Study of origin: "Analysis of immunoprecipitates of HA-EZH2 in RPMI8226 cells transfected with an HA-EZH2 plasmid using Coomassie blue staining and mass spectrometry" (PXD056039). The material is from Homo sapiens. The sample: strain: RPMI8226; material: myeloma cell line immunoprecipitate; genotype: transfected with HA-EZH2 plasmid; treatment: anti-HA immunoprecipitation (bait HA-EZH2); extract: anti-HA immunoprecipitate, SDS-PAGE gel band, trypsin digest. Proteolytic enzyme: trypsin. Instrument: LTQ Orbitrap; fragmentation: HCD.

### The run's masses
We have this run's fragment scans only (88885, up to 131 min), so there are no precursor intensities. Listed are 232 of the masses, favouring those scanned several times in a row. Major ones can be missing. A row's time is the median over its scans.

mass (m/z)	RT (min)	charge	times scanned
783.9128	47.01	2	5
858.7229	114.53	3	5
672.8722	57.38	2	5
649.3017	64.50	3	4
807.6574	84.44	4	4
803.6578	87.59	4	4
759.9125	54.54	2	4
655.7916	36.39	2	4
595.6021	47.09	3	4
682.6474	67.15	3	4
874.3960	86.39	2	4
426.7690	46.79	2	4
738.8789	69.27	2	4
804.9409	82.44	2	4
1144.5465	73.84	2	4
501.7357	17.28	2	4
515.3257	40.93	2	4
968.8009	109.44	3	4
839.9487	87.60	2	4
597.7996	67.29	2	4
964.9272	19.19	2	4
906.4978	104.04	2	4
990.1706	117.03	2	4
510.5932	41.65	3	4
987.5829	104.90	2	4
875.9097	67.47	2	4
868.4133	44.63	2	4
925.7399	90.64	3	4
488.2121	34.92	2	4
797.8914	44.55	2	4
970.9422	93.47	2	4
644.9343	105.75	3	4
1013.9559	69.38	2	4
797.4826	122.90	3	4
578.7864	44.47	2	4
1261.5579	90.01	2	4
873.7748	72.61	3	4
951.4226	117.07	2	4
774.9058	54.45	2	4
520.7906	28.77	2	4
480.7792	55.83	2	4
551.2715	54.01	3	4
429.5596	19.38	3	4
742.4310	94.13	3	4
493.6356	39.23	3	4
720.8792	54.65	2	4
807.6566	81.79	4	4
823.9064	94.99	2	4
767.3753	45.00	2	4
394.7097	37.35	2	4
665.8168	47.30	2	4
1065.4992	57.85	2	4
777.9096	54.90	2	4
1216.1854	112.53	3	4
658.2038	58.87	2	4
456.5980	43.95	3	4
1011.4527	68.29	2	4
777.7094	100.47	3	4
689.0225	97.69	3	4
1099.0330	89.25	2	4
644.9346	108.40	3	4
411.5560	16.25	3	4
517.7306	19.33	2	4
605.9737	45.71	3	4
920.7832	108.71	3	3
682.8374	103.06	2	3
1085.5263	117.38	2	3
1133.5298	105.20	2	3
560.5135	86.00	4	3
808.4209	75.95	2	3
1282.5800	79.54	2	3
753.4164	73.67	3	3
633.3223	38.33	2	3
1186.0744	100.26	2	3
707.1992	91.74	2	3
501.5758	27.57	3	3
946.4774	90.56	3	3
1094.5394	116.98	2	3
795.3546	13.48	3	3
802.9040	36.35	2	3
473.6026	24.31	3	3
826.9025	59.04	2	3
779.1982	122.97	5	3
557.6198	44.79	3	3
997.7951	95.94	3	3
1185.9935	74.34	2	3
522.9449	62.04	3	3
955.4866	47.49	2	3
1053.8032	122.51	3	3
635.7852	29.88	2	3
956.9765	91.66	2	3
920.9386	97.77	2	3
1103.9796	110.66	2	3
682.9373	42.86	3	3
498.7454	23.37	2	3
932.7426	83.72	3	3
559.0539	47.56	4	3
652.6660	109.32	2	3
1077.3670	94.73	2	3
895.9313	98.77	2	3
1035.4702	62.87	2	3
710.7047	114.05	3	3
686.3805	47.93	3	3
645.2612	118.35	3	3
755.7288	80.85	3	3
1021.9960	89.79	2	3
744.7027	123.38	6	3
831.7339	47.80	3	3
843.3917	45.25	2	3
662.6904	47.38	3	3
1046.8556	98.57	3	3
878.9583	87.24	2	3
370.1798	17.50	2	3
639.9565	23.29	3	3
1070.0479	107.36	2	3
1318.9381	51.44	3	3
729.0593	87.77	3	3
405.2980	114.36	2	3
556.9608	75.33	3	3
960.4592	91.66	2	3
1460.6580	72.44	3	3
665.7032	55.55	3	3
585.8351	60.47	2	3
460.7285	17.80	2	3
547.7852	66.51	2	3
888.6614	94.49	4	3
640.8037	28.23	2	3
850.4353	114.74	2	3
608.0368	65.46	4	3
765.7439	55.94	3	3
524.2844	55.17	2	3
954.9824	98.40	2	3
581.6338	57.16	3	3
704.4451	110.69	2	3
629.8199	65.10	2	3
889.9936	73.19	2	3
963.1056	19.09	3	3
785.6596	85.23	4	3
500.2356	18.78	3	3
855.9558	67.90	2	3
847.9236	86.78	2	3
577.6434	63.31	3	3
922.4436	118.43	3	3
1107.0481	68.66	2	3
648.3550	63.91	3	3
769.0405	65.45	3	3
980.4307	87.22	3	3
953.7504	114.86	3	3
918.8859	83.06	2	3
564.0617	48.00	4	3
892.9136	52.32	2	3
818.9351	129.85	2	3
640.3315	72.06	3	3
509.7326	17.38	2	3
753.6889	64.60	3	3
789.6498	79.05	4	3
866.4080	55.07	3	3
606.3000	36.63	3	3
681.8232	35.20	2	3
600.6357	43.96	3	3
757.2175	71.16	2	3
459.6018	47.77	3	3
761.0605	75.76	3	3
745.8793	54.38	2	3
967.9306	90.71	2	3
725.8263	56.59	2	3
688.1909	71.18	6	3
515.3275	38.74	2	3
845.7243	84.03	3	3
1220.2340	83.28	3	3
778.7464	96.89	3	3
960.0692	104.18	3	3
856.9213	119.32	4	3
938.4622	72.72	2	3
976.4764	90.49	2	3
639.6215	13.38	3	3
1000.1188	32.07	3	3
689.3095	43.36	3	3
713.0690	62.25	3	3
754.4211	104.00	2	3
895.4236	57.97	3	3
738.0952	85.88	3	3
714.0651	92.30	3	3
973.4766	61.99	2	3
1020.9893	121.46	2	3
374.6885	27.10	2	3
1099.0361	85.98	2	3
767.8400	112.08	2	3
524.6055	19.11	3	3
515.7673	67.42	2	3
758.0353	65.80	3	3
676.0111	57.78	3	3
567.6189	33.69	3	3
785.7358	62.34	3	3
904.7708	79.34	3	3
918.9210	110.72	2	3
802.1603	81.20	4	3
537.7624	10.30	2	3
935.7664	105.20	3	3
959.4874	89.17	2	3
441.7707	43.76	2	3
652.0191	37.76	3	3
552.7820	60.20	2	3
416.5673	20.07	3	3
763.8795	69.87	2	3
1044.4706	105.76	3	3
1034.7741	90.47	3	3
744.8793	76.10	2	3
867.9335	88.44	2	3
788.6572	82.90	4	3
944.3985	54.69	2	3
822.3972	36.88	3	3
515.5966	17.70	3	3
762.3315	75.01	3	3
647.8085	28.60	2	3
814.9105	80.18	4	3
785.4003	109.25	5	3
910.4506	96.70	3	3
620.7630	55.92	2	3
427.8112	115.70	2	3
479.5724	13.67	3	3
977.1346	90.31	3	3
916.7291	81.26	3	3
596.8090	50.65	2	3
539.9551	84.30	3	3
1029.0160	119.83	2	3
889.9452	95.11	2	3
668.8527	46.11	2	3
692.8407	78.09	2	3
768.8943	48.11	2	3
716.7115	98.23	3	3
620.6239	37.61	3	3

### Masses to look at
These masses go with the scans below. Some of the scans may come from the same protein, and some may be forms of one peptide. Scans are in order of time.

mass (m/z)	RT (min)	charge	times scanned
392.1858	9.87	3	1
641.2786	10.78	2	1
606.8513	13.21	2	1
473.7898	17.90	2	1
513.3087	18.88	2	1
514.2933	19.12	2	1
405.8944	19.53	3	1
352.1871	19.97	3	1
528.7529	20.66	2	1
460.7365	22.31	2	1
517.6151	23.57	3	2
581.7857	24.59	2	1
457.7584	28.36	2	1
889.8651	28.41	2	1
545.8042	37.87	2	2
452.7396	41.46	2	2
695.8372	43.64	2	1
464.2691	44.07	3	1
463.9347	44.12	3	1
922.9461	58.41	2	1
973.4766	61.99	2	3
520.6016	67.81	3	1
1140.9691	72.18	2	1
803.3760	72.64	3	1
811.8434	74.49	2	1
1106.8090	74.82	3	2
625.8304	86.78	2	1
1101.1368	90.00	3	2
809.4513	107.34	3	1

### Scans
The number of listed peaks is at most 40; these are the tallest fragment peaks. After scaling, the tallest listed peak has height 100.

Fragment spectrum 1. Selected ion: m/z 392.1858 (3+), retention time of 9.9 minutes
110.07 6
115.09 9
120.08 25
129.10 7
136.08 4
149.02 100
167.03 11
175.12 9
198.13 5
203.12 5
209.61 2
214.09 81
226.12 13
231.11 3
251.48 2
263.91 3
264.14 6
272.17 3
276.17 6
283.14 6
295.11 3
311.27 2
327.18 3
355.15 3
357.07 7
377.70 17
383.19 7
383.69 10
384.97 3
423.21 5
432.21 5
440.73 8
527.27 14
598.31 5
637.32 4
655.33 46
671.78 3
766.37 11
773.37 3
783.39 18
Assignments: 110.07 is imm H, 120.08 is imm F, 175.12 is y1, 231.11 is b2-CH4SO, 264.14 is y5++, 276.17 is y2, 283.14 is internal PQG, 295.11 is b2, 383.19 is y8-H2O++, 383.69 is y8-NH3++, 432.21 is y9-NH3++, 440.73 is y9++, 527.27 is y5, 598.31 is y6, 637.32 is y7-H2O, 655.33 is y7, 766.37 is y8-NH3, 783.39 is y8
Call: FM[Oxidation]PQGAGGHTR [confident, 99%]
Protein: Radical S-adenosyl methionine domain-containing protein 1, mitochondrial (RSAD1, Q9HA92)

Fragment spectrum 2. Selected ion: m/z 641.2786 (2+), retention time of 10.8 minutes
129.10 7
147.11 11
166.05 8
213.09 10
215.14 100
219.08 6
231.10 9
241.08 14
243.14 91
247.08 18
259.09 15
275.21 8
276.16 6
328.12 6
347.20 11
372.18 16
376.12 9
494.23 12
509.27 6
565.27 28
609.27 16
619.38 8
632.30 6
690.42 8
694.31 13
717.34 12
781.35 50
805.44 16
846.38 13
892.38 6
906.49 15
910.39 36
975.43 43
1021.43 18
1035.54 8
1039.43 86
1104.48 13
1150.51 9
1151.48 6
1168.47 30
Assignments: 129.10 is y1-H2O, 147.11 is y1, 215.14 is a2, 219.08 is internal AM[Oxidation], 231.10 is internal EE-CO, 241.08 is internal EE-H2O, 243.14 is b2, 259.09 is internal EE, 276.16 is y2, 347.20 is y3, 372.18 is b3, 494.23 is y4, 565.27 is y5, 694.31 is y6, 717.34 is y7-CH4SO, 781.35 is y7, 892.38 is y8-H2O, 910.39 is y8, 975.43 is y9-CH4SO, 1021.43 is y9-H2O, 1039.43 is y9, 1104.48 is y10-CH4SO, 1168.47 is y10
Call: IEEESEAM[Oxidation]AEK [confident, 99%]
Protein: Vacuolar protein sorting-associated protein 37C (VPS37C, A5D8V6)

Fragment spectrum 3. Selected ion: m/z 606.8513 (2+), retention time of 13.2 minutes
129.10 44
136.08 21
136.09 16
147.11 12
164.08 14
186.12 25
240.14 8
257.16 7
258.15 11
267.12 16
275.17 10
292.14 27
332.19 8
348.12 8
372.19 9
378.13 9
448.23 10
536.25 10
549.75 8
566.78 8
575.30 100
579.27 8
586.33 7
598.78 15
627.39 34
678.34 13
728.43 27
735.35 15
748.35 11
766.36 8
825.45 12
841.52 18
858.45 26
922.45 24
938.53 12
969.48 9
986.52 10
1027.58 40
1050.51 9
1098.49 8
Assignments: 129.10 is y1-H2O, 147.11 is y1, 186.12 is b2, 240.14 is internal PAA, 257.16 is y2-H2O, 258.15 is y2-NH3, 275.17 is y2, 372.19 is b4, 586.33 is b6, 627.39 is y6, 728.43 is y7, 825.45 is b9, 841.52 is y8, 938.53 is b10, 1027.58 is y10
Call: GKGEITPAAIQK [confident, 99%]
Protein: Protein SSXT (SS18, Q15532)

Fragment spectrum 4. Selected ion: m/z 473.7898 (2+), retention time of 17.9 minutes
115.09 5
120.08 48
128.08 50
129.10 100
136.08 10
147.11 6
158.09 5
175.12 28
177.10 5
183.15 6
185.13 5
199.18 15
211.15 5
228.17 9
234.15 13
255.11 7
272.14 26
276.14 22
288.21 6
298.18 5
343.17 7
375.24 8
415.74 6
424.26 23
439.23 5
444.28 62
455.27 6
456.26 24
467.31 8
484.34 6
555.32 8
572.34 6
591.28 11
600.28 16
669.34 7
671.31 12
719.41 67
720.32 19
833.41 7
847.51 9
Assignments: 120.08 is imm F, 129.10 is y1-H2O, 147.11 is y1, 211.15 is b2-NH3, 228.17 is b2, 234.15 is y2, 298.18 is internal PLS, 375.24 is b3, 415.74 is y7-NH3++, 424.26 is y7++, 444.28 is y4, 555.32 is y5-NH3, 572.34 is y5, 719.41 is y6, 847.51 is y7
Call: VKFQPLSK [confident, 99%]
Protein: Phenylalanine--tRNA ligase, mitochondrial (FARS2, O95363)

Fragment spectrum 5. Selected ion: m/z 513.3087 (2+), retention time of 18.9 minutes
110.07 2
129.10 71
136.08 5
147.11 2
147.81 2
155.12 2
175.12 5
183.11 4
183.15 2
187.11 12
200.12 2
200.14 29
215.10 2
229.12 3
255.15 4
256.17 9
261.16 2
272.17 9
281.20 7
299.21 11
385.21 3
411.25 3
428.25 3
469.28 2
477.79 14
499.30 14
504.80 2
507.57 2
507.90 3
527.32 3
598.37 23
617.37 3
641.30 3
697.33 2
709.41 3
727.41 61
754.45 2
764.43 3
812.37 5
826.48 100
Assignments: 175.12 is y1, 183.11 is b2-NH3, 200.14 is b2, 229.12 is internal VE, 255.15 is y2-NH3, 272.17 is y2, 281.20 is b3-H2O, 299.21 is b3, 428.25 is b4, 469.28 is y8-NH3++, 477.79 is y8++, 499.30 is y4, 527.32 is b5, 598.37 is y5, 709.41 is y6-H2O, 727.41 is y6, 754.45 is b7, 826.48 is y7
Call: AKVEVNIPR [confident, 99%]
Protein: Protein pelota homolog (PELO, Q9BRX2)

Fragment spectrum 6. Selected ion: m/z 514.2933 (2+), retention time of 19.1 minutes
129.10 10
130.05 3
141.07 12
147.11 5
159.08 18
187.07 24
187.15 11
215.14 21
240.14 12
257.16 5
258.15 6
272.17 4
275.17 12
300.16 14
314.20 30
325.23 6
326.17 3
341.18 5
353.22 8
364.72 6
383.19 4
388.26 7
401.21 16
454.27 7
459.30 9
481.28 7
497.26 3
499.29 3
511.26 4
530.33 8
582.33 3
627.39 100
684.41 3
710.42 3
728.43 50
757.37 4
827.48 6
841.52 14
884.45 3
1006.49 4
Against scan 3, this peptide measures about 185.12 Da lighter. Shared peaks include that scan's y1, y2, y6, y7 and y8. Shifted by that mass: scan 3's b4 to 187.07 (b2 here), b6 to 401.21 (b4 here).
Assignments: 129.10 is y1-H2O, 147.11 is y1, 159.08 is a2, 187.07 is b2, 187.15 is internal IT-CO, 215.14 is internal IT, 240.14 is internal PAA, 257.16 is y2-H2O, 258.15 is y2-NH3, 275.17 is y2, 300.16 is b3, 314.20 is y6++, 341.18 is internal TPAA, 353.22 is internal PAAI, 364.72 is y7++, 383.19 is b4-H2O, 388.26 is y3, 401.21 is b4, 459.30 is y4, 481.28 is internal PAAIQ, 530.33 is y5, 627.39 is y6, 710.42 is y7-H2O, 728.43 is y7, 841.52 is y8
Call: GEITPAAIQK [confident, 99%]
Protein: Protein SSXT (SS18, Q15532)

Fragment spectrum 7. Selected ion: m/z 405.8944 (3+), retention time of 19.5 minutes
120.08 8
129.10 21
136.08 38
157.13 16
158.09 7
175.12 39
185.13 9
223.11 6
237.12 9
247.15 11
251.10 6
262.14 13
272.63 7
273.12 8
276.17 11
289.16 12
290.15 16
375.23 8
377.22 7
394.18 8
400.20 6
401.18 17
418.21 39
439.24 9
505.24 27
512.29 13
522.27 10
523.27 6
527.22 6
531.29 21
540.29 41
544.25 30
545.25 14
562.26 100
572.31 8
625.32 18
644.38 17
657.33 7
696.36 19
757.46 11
Assignments: 158.09 is y1-NH3, 175.12 is y1, 289.16 is y2, 400.20 is y3-H2O, 401.18 is y3-NH3, 418.21 is y3, 531.29 is y4, 572.31 is b5, 644.38 is y5, 757.46 is y6
Call: TDNKLLLENR [confident, 99%]
Protein: Protein pelota homolog (PELO, Q9BRX2)

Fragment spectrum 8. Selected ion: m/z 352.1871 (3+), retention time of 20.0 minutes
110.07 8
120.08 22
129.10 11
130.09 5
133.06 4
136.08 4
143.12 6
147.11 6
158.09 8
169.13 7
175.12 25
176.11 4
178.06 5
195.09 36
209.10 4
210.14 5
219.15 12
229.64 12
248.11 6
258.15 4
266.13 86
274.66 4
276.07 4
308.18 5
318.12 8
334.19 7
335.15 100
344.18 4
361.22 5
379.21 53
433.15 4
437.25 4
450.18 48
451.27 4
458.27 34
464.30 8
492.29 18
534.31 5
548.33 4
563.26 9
Assignments: 110.07 is imm H, 158.09 is y1-NH3, 175.12 is y1, 195.09 is b2, 209.10 is internal HA, 248.11 is b3-H2O, 266.13 is b3, 276.07 is internal DC[Carbamidomethyl], 318.12 is y2-NH3, 335.15 is y2, 379.21 is b4, 433.15 is y3-NH3, 450.18 is y3, 464.30 is a5, 492.29 is b5, 563.26 is y4
Call: GHALLIDC[Carbamidomethyl]R [confident, 99%]
Protein: Galactokinase (GALK1, P51570)

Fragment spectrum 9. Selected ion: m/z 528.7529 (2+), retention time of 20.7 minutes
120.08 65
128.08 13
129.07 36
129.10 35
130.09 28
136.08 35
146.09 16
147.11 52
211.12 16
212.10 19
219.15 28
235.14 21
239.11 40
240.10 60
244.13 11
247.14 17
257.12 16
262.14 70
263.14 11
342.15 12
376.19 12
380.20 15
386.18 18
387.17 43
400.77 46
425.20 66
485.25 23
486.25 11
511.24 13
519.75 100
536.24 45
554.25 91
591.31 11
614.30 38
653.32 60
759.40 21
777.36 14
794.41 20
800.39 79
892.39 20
Assignments: 120.08 is imm F, 129.10 is y1-H2O, 130.09 is y1-NH3, 136.08 is imm Y, 147.11 is y1, 219.15 is internal FV-CO, 239.11 is b2-H2O, 240.10 is b2-NH3, 244.13 is y2-H2O, 247.14 is internal FV, 257.12 is b2, 262.14 is y2, 376.19 is internal FVE, 386.18 is b3-H2O, 387.17 is b3-NH3, 425.20 is y3, 485.25 is b4-H2O, 519.75 is prec-H2O++, 536.24 is y4-H2O, 554.25 is y4, 614.30 is b5-H2O, 653.32 is y5, 777.36 is b6-H2O, 800.39 is y6, 892.39 is b7-H2O
Call: QQFVEYDK [confident, 99%]
Protein: Reticulocalbin-2 (RCN2, Q14257)

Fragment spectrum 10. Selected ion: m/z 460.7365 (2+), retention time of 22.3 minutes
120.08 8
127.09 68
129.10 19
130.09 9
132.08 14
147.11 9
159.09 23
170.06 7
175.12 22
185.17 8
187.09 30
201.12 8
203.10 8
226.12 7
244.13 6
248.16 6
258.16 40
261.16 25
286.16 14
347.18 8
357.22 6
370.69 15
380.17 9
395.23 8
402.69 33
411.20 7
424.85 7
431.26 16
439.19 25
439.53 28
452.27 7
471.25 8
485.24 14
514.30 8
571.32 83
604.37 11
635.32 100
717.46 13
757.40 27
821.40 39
Assignments: 129.10 is y1-H2O, 130.09 is y1-NH3, 147.11 is y1, 159.09 is imm W, 244.13 is y2-NH3, 258.16 is a2, 261.16 is y2, 286.16 is b2, 357.22 is y3-NH3, 402.69 is y7-NH3++, 411.20 is y7++, 431.26 is y4, 514.30 is y5-CH4SO, 571.32 is y6-CH4SO, 635.32 is y6, 757.40 is y7-CH4SO, 821.40 is y7
Call: VWGM[Oxidation]GLNK [confident, 99%]
Protein: RCC1-like G exchanging factor-like protein (RCC1L, Q96I51)

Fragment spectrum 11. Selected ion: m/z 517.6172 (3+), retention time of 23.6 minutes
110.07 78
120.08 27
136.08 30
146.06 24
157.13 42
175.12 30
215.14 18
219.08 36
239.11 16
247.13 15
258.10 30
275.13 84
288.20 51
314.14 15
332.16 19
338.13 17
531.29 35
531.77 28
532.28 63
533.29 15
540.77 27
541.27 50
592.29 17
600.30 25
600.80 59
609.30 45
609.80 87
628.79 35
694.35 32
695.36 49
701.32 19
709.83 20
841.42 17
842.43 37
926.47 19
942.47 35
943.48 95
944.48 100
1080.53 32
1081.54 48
Assignments: no assignments
Call: none found

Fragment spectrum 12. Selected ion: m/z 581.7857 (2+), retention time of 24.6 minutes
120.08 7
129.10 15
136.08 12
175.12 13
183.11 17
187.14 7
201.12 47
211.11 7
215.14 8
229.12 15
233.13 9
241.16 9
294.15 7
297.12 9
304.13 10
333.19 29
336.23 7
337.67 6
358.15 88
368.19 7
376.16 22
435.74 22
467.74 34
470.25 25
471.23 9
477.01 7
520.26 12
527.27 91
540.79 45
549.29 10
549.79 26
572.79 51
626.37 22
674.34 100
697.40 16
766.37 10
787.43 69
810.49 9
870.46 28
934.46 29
Assignments: 120.08 is imm F, 175.12 is y1, 201.12 is a2, 211.11 is b2-H2O, 229.12 is b2, 333.19 is y3, 337.67 is y6++, 358.15 is b3-H2O, 376.16 is b3, 435.74 is y8-CH4SO++, 467.74 is y8++, 470.25 is y4, 471.23 is b4-H2O, 527.27 is y5, 549.79 is prec-CH4SO++, 572.79 is prec-H2O++, 674.34 is y6, 787.43 is y7, 870.46 is y8-CH4SO, 934.46 is y8
Call: EVM[Oxidation]LFGHGTR [confident, 99%]
Protein: Radical S-adenosyl methionine domain-containing protein 1, mitochondrial (RSAD1, Q9HA92)

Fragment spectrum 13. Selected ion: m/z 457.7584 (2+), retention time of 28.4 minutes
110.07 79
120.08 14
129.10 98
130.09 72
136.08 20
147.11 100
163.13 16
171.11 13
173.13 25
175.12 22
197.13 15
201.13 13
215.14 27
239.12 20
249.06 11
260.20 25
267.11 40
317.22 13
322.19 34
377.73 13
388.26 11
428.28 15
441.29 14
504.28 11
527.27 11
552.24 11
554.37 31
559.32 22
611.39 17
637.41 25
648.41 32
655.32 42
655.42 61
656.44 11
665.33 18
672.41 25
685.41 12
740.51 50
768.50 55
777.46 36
Assignments: 110.07 is imm H, 120.08 is imm F, 129.10 is y1-H2O, 130.09 is y1-NH3, 147.11 is y1, 171.11 is internal GI, 239.12 is a2, 260.20 is y2, 267.11 is b2, 317.22 is y3, 388.26 is y4, 648.41 is y6, 655.32 is b6, 777.46 is y7
Call: HELFAGIK [confident, 99%]
Protein: Phenylalanine--tRNA ligase, mitochondrial (FARS2, O95363)

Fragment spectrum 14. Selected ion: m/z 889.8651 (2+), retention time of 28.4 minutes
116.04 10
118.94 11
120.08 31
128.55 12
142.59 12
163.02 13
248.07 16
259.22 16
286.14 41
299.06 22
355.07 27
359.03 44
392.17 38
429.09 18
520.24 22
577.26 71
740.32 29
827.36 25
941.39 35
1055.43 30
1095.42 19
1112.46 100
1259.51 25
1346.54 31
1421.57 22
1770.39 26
Assignments: 120.08 is imm F, 286.14 is b3, 392.17 is y3, 520.24 is b5, 577.26 is y5, 740.32 is y6, 827.36 is y7, 941.39 is y8, 1055.43 is y9, 1095.42 is y10-NH3, 1112.46 is y10, 1259.51 is b12, 1346.54 is y12
Call: EGVFSM[Oxidation]GNNSYGQC[Carbamidomethyl]GR [confident, 99%]
Protein: RCC1-like G exchanging factor-like protein (RCC1L, Q96I51)

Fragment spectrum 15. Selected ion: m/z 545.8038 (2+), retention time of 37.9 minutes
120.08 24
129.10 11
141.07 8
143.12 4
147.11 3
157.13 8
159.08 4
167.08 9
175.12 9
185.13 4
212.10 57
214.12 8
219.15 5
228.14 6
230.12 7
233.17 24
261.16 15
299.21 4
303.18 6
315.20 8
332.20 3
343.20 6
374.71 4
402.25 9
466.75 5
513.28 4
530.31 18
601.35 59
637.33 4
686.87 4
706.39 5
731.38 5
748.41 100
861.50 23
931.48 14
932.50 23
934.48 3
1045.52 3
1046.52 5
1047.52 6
Assignments: 120.08 is imm F, 141.07 is b2-H2O, 157.13 is internal AL-CO, 159.08 is b2, 175.12 is y1, 185.13 is internal AL, 212.10 is b3-H2O, 228.14 is internal QV, 230.12 is b3, 233.17 is internal LF-CO, 261.16 is internal LF, 303.18 is y2, 315.20 is a4, 332.20 is internal ALF, 343.20 is b4, 374.71 is y6++, 402.25 is y3, 513.28 is y4-NH3, 530.31 is y4, 601.35 is y5, 731.38 is y6-NH3, 748.41 is y6, 861.50 is y7
Call: GTALFAQVQR [confident, 99%]
Protein: Radical S-adenosyl methionine domain-containing protein 1, mitochondrial (RSAD1, Q9HA92)

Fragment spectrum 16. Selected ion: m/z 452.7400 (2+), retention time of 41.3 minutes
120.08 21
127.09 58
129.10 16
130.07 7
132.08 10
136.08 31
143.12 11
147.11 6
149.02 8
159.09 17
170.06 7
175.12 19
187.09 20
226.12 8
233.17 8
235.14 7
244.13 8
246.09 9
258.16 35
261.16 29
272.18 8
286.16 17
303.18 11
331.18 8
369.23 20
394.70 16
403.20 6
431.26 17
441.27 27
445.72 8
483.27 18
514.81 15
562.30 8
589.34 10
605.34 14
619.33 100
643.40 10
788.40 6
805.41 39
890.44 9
Relative to scan 10, this peptide measures about 15.99 Da lighter. Recurring here: that scan's b2, y1, y2 and y4. Shifted by that mass, divided by the ion's charge: that scan's y6 to 619.33, y7 to 805.41, y7++ to 403.20.
Assignments: 129.10 is y1-H2O, 147.11 is y1, 159.09 is imm W, 244.13 is y2-NH3, 246.09 is internal GMG, 258.16 is a2, 261.16 is y2, 286.16 is b2, 394.70 is y7-NH3++, 403.20 is y7++, 431.26 is y4, 562.30 is y5, 619.33 is y6, 805.41 is y7
Call: VWGMGLNK [confident, 99%]
Protein: RCC1-like G exchanging factor-like protein (RCC1L, Q96I51)

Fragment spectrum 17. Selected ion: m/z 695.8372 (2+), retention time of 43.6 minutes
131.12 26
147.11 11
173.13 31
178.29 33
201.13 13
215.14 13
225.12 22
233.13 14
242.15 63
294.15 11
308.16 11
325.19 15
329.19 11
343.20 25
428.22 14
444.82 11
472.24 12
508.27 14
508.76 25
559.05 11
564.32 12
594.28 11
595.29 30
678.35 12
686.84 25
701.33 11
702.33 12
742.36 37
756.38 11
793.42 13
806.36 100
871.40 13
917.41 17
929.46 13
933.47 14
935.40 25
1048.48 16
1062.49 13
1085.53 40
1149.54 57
Assignments: 147.11 is y1, 215.14 is internal TL, 225.12 is b2-NH3, 242.15 is b2, 294.15 is y2, 325.19 is b3-H2O, 343.20 is b3, 472.24 is internal QTLE, 594.28 is y4, 686.84 is prec-H2O++, 742.36 is y6-CH4SO, 806.36 is y6, 871.40 is y7-CH4SO, 935.40 is y7, 1048.48 is y8, 1085.53 is y9-CH4SO, 1149.54 is y9
Call: IQTLEPDNWM[Oxidation]K [confident, 99%]
Protein: Radical S-adenosyl methionine domain-containing protein 1, mitochondrial (RSAD1, Q9HA92)

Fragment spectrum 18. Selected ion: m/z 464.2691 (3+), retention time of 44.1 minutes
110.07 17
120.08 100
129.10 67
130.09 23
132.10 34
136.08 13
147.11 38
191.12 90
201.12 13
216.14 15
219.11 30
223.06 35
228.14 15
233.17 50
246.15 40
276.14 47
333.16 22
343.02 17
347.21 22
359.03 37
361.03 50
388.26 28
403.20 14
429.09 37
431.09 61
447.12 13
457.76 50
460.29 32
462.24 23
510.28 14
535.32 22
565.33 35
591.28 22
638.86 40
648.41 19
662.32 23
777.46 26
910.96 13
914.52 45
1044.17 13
Assignments: 110.07 is imm H, 120.08 is imm F, 129.10 is y1-H2O, 130.09 is y1-NH3, 147.11 is y1, 233.17 is a2, 276.14 is internal FAG, 388.26 is y4, 457.76 is y8++, 535.32 is y5, 565.33 is y10++, 638.86 is y11++, 648.41 is y6, 777.46 is y7, 914.52 is y8
Call: LFSKHELFAGIK isolated at M+1 [confident, 99%]
Protein: Phenylalanine--tRNA ligase, mitochondrial (FARS2, O95363)

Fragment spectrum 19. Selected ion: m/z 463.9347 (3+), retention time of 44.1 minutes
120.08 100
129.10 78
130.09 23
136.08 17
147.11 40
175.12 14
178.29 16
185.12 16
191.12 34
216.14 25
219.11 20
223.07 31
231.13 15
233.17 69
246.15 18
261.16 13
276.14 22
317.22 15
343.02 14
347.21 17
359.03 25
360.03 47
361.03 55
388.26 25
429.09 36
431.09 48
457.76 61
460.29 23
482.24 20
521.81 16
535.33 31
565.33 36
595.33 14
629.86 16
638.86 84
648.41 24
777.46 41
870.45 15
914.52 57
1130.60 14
Against scan 13, the neutral mass is about 475.28 Da heavier. Recurring here: scan 13's y1, y3, y4, y6 and y7. Shifted by that mass: scan 13's b6 to 1130.60 (b10 here).
Assignments: 120.08 is imm F, 129.10 is y1-H2O, 130.09 is y1-NH3, 147.11 is y1, 191.12 is internal FA-CO, 216.14 is internal SK, 219.11 is internal FA, 233.17 is a2, 261.16 is b2, 276.14 is internal FAG, 317.22 is y3, 388.26 is y4, 457.76 is y8++, 482.24 is internal SKHE, 521.81 is y9++, 535.33 is y5, 565.33 is y10++, 595.33 is b5-H2O, 629.86 is y11-H2O++, 638.86 is y11++, 648.41 is y6, 777.46 is y7, 914.52 is y8, 1130.60 is b10
Call: LFSKHELFAGIK [confident, 99%]
Protein: Phenylalanine--tRNA ligase, mitochondrial (FARS2, O95363)

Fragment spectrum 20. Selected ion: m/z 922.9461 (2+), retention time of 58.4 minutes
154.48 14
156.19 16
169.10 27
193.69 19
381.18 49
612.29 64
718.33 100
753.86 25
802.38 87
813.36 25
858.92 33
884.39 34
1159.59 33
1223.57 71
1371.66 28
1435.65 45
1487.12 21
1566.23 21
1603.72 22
Assignments: 169.10 is internal PA, 381.18 is internal PAPD, 612.29 is y10++, 718.33 is y12++, 753.86 is y13++, 802.38 is y14++, 813.36 is y6, 858.92 is y15++, 884.39 is y7, 1223.57 is y10, 1371.66 is y12-CH4SO, 1435.65 is y12, 1603.72 is y14
Call: GALPAPDPELAAEM[Oxidation]YQR [fairly confident, 90%]
Protein: Radical S-adenosyl methionine domain-containing protein 1, mitochondrial (RSAD1, Q9HA92)

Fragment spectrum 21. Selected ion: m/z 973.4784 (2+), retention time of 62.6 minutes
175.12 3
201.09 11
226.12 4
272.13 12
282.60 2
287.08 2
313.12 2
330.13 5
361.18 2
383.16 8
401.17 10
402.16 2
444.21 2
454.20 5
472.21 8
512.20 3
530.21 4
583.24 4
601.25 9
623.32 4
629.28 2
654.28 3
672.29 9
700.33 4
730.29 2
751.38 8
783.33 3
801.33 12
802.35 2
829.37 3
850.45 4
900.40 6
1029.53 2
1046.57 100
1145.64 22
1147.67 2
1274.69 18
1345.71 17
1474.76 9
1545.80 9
Assignments: 175.12 is y1, 201.09 is b2, 272.13 is b3, 330.13 is internal EAE, 361.18 is y3, 383.16 is b4-H2O, 401.17 is b4, 444.21 is a5, 454.20 is b5-H2O, 472.21 is b5, 583.24 is b6-H2O, 601.25 is b6, 623.32 is y5, 654.28 is b7-H2O, 672.29 is b7, 751.38 is y6, 783.33 is b8-H2O, 801.33 is b8, 850.45 is y7, 900.40 is b9, 1029.53 is y9-NH3, 1046.57 is y9, 1145.64 is y10, 1274.69 is y11, 1345.71 is y12, 1474.76 is y13, 1545.80 is y14
Call: EAAEAEAEVPVVQYVGER [confident, 99%]
Protein: RCC1-like G exchanging factor-like protein (RCC1L, Q96I51)

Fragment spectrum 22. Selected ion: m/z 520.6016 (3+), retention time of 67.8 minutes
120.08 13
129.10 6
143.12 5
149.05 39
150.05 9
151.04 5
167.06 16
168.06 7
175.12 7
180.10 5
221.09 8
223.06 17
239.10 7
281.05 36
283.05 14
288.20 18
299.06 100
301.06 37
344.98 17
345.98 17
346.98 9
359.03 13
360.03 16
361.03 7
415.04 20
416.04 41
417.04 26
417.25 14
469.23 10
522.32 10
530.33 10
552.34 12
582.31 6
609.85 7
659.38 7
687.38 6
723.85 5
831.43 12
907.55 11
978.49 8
Assignments: 120.08 is imm F, 175.12 is y1, 288.20 is y2, 417.25 is y3, 469.23 is b4, 530.33 is y4, 582.31 is b5, 659.38 is y5, 723.85 is y12++, 831.43 is y7, 978.49 is y8
Call: LM[Oxidation]AHLFGDELEIR [confident, 99%]
Protein: Phenylalanine--tRNA ligase, mitochondrial (FARS2, O95363)

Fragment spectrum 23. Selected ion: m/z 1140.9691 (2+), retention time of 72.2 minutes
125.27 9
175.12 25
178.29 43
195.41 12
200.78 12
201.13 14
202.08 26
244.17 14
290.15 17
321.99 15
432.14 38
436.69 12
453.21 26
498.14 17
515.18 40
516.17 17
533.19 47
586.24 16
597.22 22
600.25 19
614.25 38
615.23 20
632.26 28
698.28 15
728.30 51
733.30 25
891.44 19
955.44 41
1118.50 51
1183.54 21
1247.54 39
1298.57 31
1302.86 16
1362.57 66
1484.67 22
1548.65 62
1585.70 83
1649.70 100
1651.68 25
Assignments: 175.12 is y1, 201.13 is internal TV, 202.08 is b2, 290.15 is y2, 432.14 is b4, 453.21 is y3, 515.18 is b5-H2O, 516.17 is b5-NH3, 533.19 is b5, 600.25 is y4, 614.25 is b6-H2O, 615.23 is b6-NH3, 632.26 is b6, 728.30 is y5, 733.30 is b7, 891.44 is y7-CH4SO, 955.44 is y7, 1118.50 is y8, 1183.54 is y9-CH4SO, 1247.54 is y9, 1298.57 is y10-CH4SO, 1362.57 is y10, 1548.65 is y11, 1585.70 is y12-CH4SO, 1649.70 is y12
Call: NSDDTVTWDEYNIQM[Oxidation]YDR [confident, 99%]
Protein: Reticulocalbin-2 (RCN2, Q14257)

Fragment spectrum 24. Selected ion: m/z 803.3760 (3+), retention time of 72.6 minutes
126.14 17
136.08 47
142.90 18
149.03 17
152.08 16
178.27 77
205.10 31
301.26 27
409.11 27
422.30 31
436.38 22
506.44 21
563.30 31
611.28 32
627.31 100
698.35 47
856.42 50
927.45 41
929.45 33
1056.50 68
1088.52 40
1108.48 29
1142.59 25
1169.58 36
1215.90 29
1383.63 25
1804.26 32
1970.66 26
Assignments: 205.10 is a2, 627.31 is y5, 698.35 is y6, 856.42 is y8, 927.45 is y9, 929.45 is y18++, 1056.50 is y10, 1088.52 is y22++, 1108.48 is b12-H2O, 1169.58 is y11
Call: MTGGGFGGC[Carbamidomethyl]TVTLLEASAAPHAM[Oxidation]R [fairly confident, 90%]
Protein: Galactokinase (GALK1, P51570)

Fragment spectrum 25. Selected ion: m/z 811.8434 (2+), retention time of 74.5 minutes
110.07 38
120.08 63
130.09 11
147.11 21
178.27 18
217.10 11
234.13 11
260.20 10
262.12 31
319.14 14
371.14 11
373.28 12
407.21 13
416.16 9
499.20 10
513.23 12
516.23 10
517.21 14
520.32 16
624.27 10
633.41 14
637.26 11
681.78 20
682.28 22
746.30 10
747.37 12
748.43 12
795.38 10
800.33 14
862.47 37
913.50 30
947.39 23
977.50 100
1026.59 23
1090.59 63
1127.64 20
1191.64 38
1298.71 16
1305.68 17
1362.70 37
Assignments: 110.07 is imm H, 120.08 is imm F, 407.21 is b3, 416.16 is internal YHD, 513.23 is y4, 637.26 is b5, 681.78 is b10++, 746.30 is b11++, 800.33 is b6, 947.39 is b7
Call: [Formyl]-QLHDDYFYHDEL [leaning, 70%]; something else [doubtful, 30%]
Protein: Reticulocalbin-2 (RCN2, Q14257), if the peptide is right

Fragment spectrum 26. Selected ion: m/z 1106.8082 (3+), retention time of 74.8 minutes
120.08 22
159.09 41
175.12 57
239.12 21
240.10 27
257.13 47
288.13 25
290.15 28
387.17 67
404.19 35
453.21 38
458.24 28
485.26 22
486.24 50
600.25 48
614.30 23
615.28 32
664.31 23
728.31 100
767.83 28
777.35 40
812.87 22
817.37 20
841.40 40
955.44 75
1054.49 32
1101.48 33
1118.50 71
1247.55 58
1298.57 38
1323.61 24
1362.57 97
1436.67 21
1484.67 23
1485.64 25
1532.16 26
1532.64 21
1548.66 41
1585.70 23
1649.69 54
Against scan 23, this peptide measures about 1037.48 Da heavier. The peaks in common include that scan's y4, y5, y7, y8, y9, y10, y11 and y12.
Assignments: 120.08 is imm F, 159.09 is imm W, 175.12 is y1, 239.12 is b2-H2O, 240.10 is b2-NH3, 257.13 is b2, 288.13 is internal TW, 290.15 is y2, 387.17 is b3-NH3, 404.19 is b3, 453.21 is y3, 485.26 is b4-H2O, 486.24 is b4-NH3, 600.25 is y4, 614.30 is b5-H2O, 615.28 is b5-NH3, 664.31 is y5-CH4SO, 728.31 is y5, 841.40 is y6, 955.44 is y7, 1101.48 is y8-NH3, 1118.50 is y8, 1247.55 is y9, 1298.57 is y10-CH4SO, 1362.57 is y10, 1548.66 is y11, 1585.70 is y12-CH4SO, 1649.69 is y12
Call: QQFVEYDKNSDDTVTWDEYNIQM[Oxidation]YDR [confident, 99%]
Protein: Reticulocalbin-2 (RCN2, Q14257)

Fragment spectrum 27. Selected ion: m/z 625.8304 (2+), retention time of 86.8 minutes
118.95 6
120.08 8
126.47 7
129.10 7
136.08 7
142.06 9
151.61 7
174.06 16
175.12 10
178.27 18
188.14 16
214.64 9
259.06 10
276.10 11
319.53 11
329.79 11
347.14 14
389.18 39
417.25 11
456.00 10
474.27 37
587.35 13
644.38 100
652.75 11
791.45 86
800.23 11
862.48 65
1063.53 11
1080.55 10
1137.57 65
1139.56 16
Assignments: 120.08 is imm F, 175.12 is y1, 276.10 is internal GW[Dioxidation], 347.14 is internal GW[Dioxidation]A, 389.18 is b3, 417.25 is y3, 474.27 is y4, 587.35 is y5, 644.38 is y6, 791.45 is y7, 862.48 is y8, 1063.53 is y9-NH3, 1080.55 is y9, 1137.57 is y10
Call: IGW[Dioxidation]AFGLGLER [fairly confident, 90%]
Protein: Phenylalanine--tRNA ligase, mitochondrial (FARS2, O95363)

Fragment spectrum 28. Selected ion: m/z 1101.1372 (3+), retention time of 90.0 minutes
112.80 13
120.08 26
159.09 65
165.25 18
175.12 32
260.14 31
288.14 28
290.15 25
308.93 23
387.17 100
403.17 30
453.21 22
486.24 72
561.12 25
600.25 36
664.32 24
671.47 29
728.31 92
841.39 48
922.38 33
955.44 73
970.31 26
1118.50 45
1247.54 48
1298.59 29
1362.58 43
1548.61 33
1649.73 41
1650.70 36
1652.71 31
Against scan 26, this peptide measures about 17.01 Da lighter. The peaks in common include that scan's y3, y4, y5, y6, y7, y8, y9 and y10.
Assignments: 120.08 is imm F, 159.09 is imm W, 175.12 is y1, 260.14 is internal TW-CO, 288.14 is internal TW, 290.15 is y2, 387.17 is b3, 403.17 is internal TWD, 453.21 is y3, 486.24 is b4, 600.25 is y4, 728.31 is y5, 841.39 is y6, 955.44 is y7, 1118.50 is y8, 1247.54 is y9, 1362.58 is y10, 1652.71 is b14
Call: [Gln->pyro-Glu]-QQFVEYDKNSDDTVTWDEYNIQM[Oxidation]YDR [confident, 99%]
Protein: Reticulocalbin-2 (RCN2, Q14257)

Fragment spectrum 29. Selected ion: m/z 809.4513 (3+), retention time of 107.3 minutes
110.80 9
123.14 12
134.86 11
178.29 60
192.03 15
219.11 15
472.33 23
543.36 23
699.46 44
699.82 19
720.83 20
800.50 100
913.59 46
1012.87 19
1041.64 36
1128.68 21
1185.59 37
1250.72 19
Assignments: 472.33 is y4, 543.36 is y5, 699.46 is y7, 800.50 is y8, 913.59 is y9, 1041.64 is y10, 1128.68 is y11, 1185.59 is b11
Call: IFSSLHVSGEQLSQLTGVAAILR [fairly confident, 90%]
Protein: Protein pelota homolog (PELO, Q9BRX2)

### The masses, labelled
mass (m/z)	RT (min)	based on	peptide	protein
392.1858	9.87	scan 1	FM[Oxidation]PQGAGGHTR	RSAD1
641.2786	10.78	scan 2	IEEESEAM[Oxidation]AEK	VPS37C
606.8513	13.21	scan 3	GKGEITPAAIQK	SS18
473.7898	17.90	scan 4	VKFQPLSK	FARS2
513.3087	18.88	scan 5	AKVEVNIPR	PELO
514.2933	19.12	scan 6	GEITPAAIQK	SS18
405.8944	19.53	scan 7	TDNKLLLENR	PELO
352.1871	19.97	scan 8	GHALLIDC[Carbamidomethyl]R	GALK1
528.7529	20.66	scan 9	QQFVEYDK	RCN2
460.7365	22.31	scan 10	VWGM[Oxidation]GLNK	RCC1L
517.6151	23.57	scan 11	unlabelled	-
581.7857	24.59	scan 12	EVM[Oxidation]LFGHGTR	RSAD1
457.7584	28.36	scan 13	HELFAGIK	FARS2
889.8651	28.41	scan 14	EGVFSM[Oxidation]GNNSYGQC[Carbamidomethyl]GR	RCC1L
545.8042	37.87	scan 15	GTALFAQVQR	RSAD1
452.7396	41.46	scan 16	VWGMGLNK	RCC1L
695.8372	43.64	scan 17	IQTLEPDNWM[Oxidation]K	RSAD1
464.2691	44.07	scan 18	LFSKHELFAGIK isolated at M+1	FARS2
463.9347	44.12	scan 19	LFSKHELFAGIK	FARS2
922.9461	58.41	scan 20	GALPAPDPELAAEM[Oxidation]YQR	RSAD1
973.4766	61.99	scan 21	EAAEAEAEVPVVQYVGER	RCC1L
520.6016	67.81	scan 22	LM[Oxidation]AHLFGDELEIR	FARS2
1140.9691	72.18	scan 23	NSDDTVTWDEYNIQM[Oxidation]YDR	RCN2
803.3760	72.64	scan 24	MTGGGFGGC[Carbamidomethyl]TVTLLEASAAPHAM[Oxidation]R	GALK1
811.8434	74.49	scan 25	[Formyl]-QLHDDYFYHDEL (uncertain)	RCN2, if the peptide is right
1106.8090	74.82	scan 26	QQFVEYDKNSDDTVTWDEYNIQM[Oxidation]YDR	RCN2
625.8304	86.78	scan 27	IGW[Dioxidation]AFGLGLER	FARS2
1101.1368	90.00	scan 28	[Gln->pyro-Glu]-QQFVEYDKNSDDTVTWDEYNIQM[Oxidation]YDR	RCN2
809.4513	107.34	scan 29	IFSSLHVSGEQLSQLTGVAAILR	PELO

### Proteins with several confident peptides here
- Scans 1, 12, 15, 17 and 20: 5 peptides of Radical S-adenosyl methionine domain-containing protein 1, mitochondrial (RSAD1, Q9HA92). These scans cover residues 233-259, 307-317 and 321-341 of its 442 residues.
- Scans 3 and 6: 2 peptides of Protein SSXT (SS18, Q15532). These scans cover residues 12-23 of its 418 residues.
- Scans 4, 13, 18, 19, 22 and 27: 5 peptides of Phenylalanine--tRNA ligase, mitochondrial (FARS2, O95363). These scans cover residues 199-210, 250-262, 308-318 and 352-359 of its 451 residues.
- Scans 5, 7 and 29: 3 peptides of Protein pelota homolog (PELO, Q9BRX2). These scans cover residues 161-169, 228-237 and 345-367 of its 385 residues.
- Scans 8 and 24: 2 peptides of Galactokinase (GALK1, P51570). These scans cover residues 196-204 and 343-366 of its 392 residues.
- Scans 9, 23, 26 and 28: 3 peptides of Reticulocalbin-2 (RCN2, Q14257). These scans cover residues 104-129 of its 317 residues. Scan 25 may belong here too.
- Scans 10, 14, 16 and 21: 3 peptides of RCC1-like G exchanging factor-like protein (RCC1L, Q96I51). These scans cover residues 37-54, 131-138 and 193-208 of its 464 residues.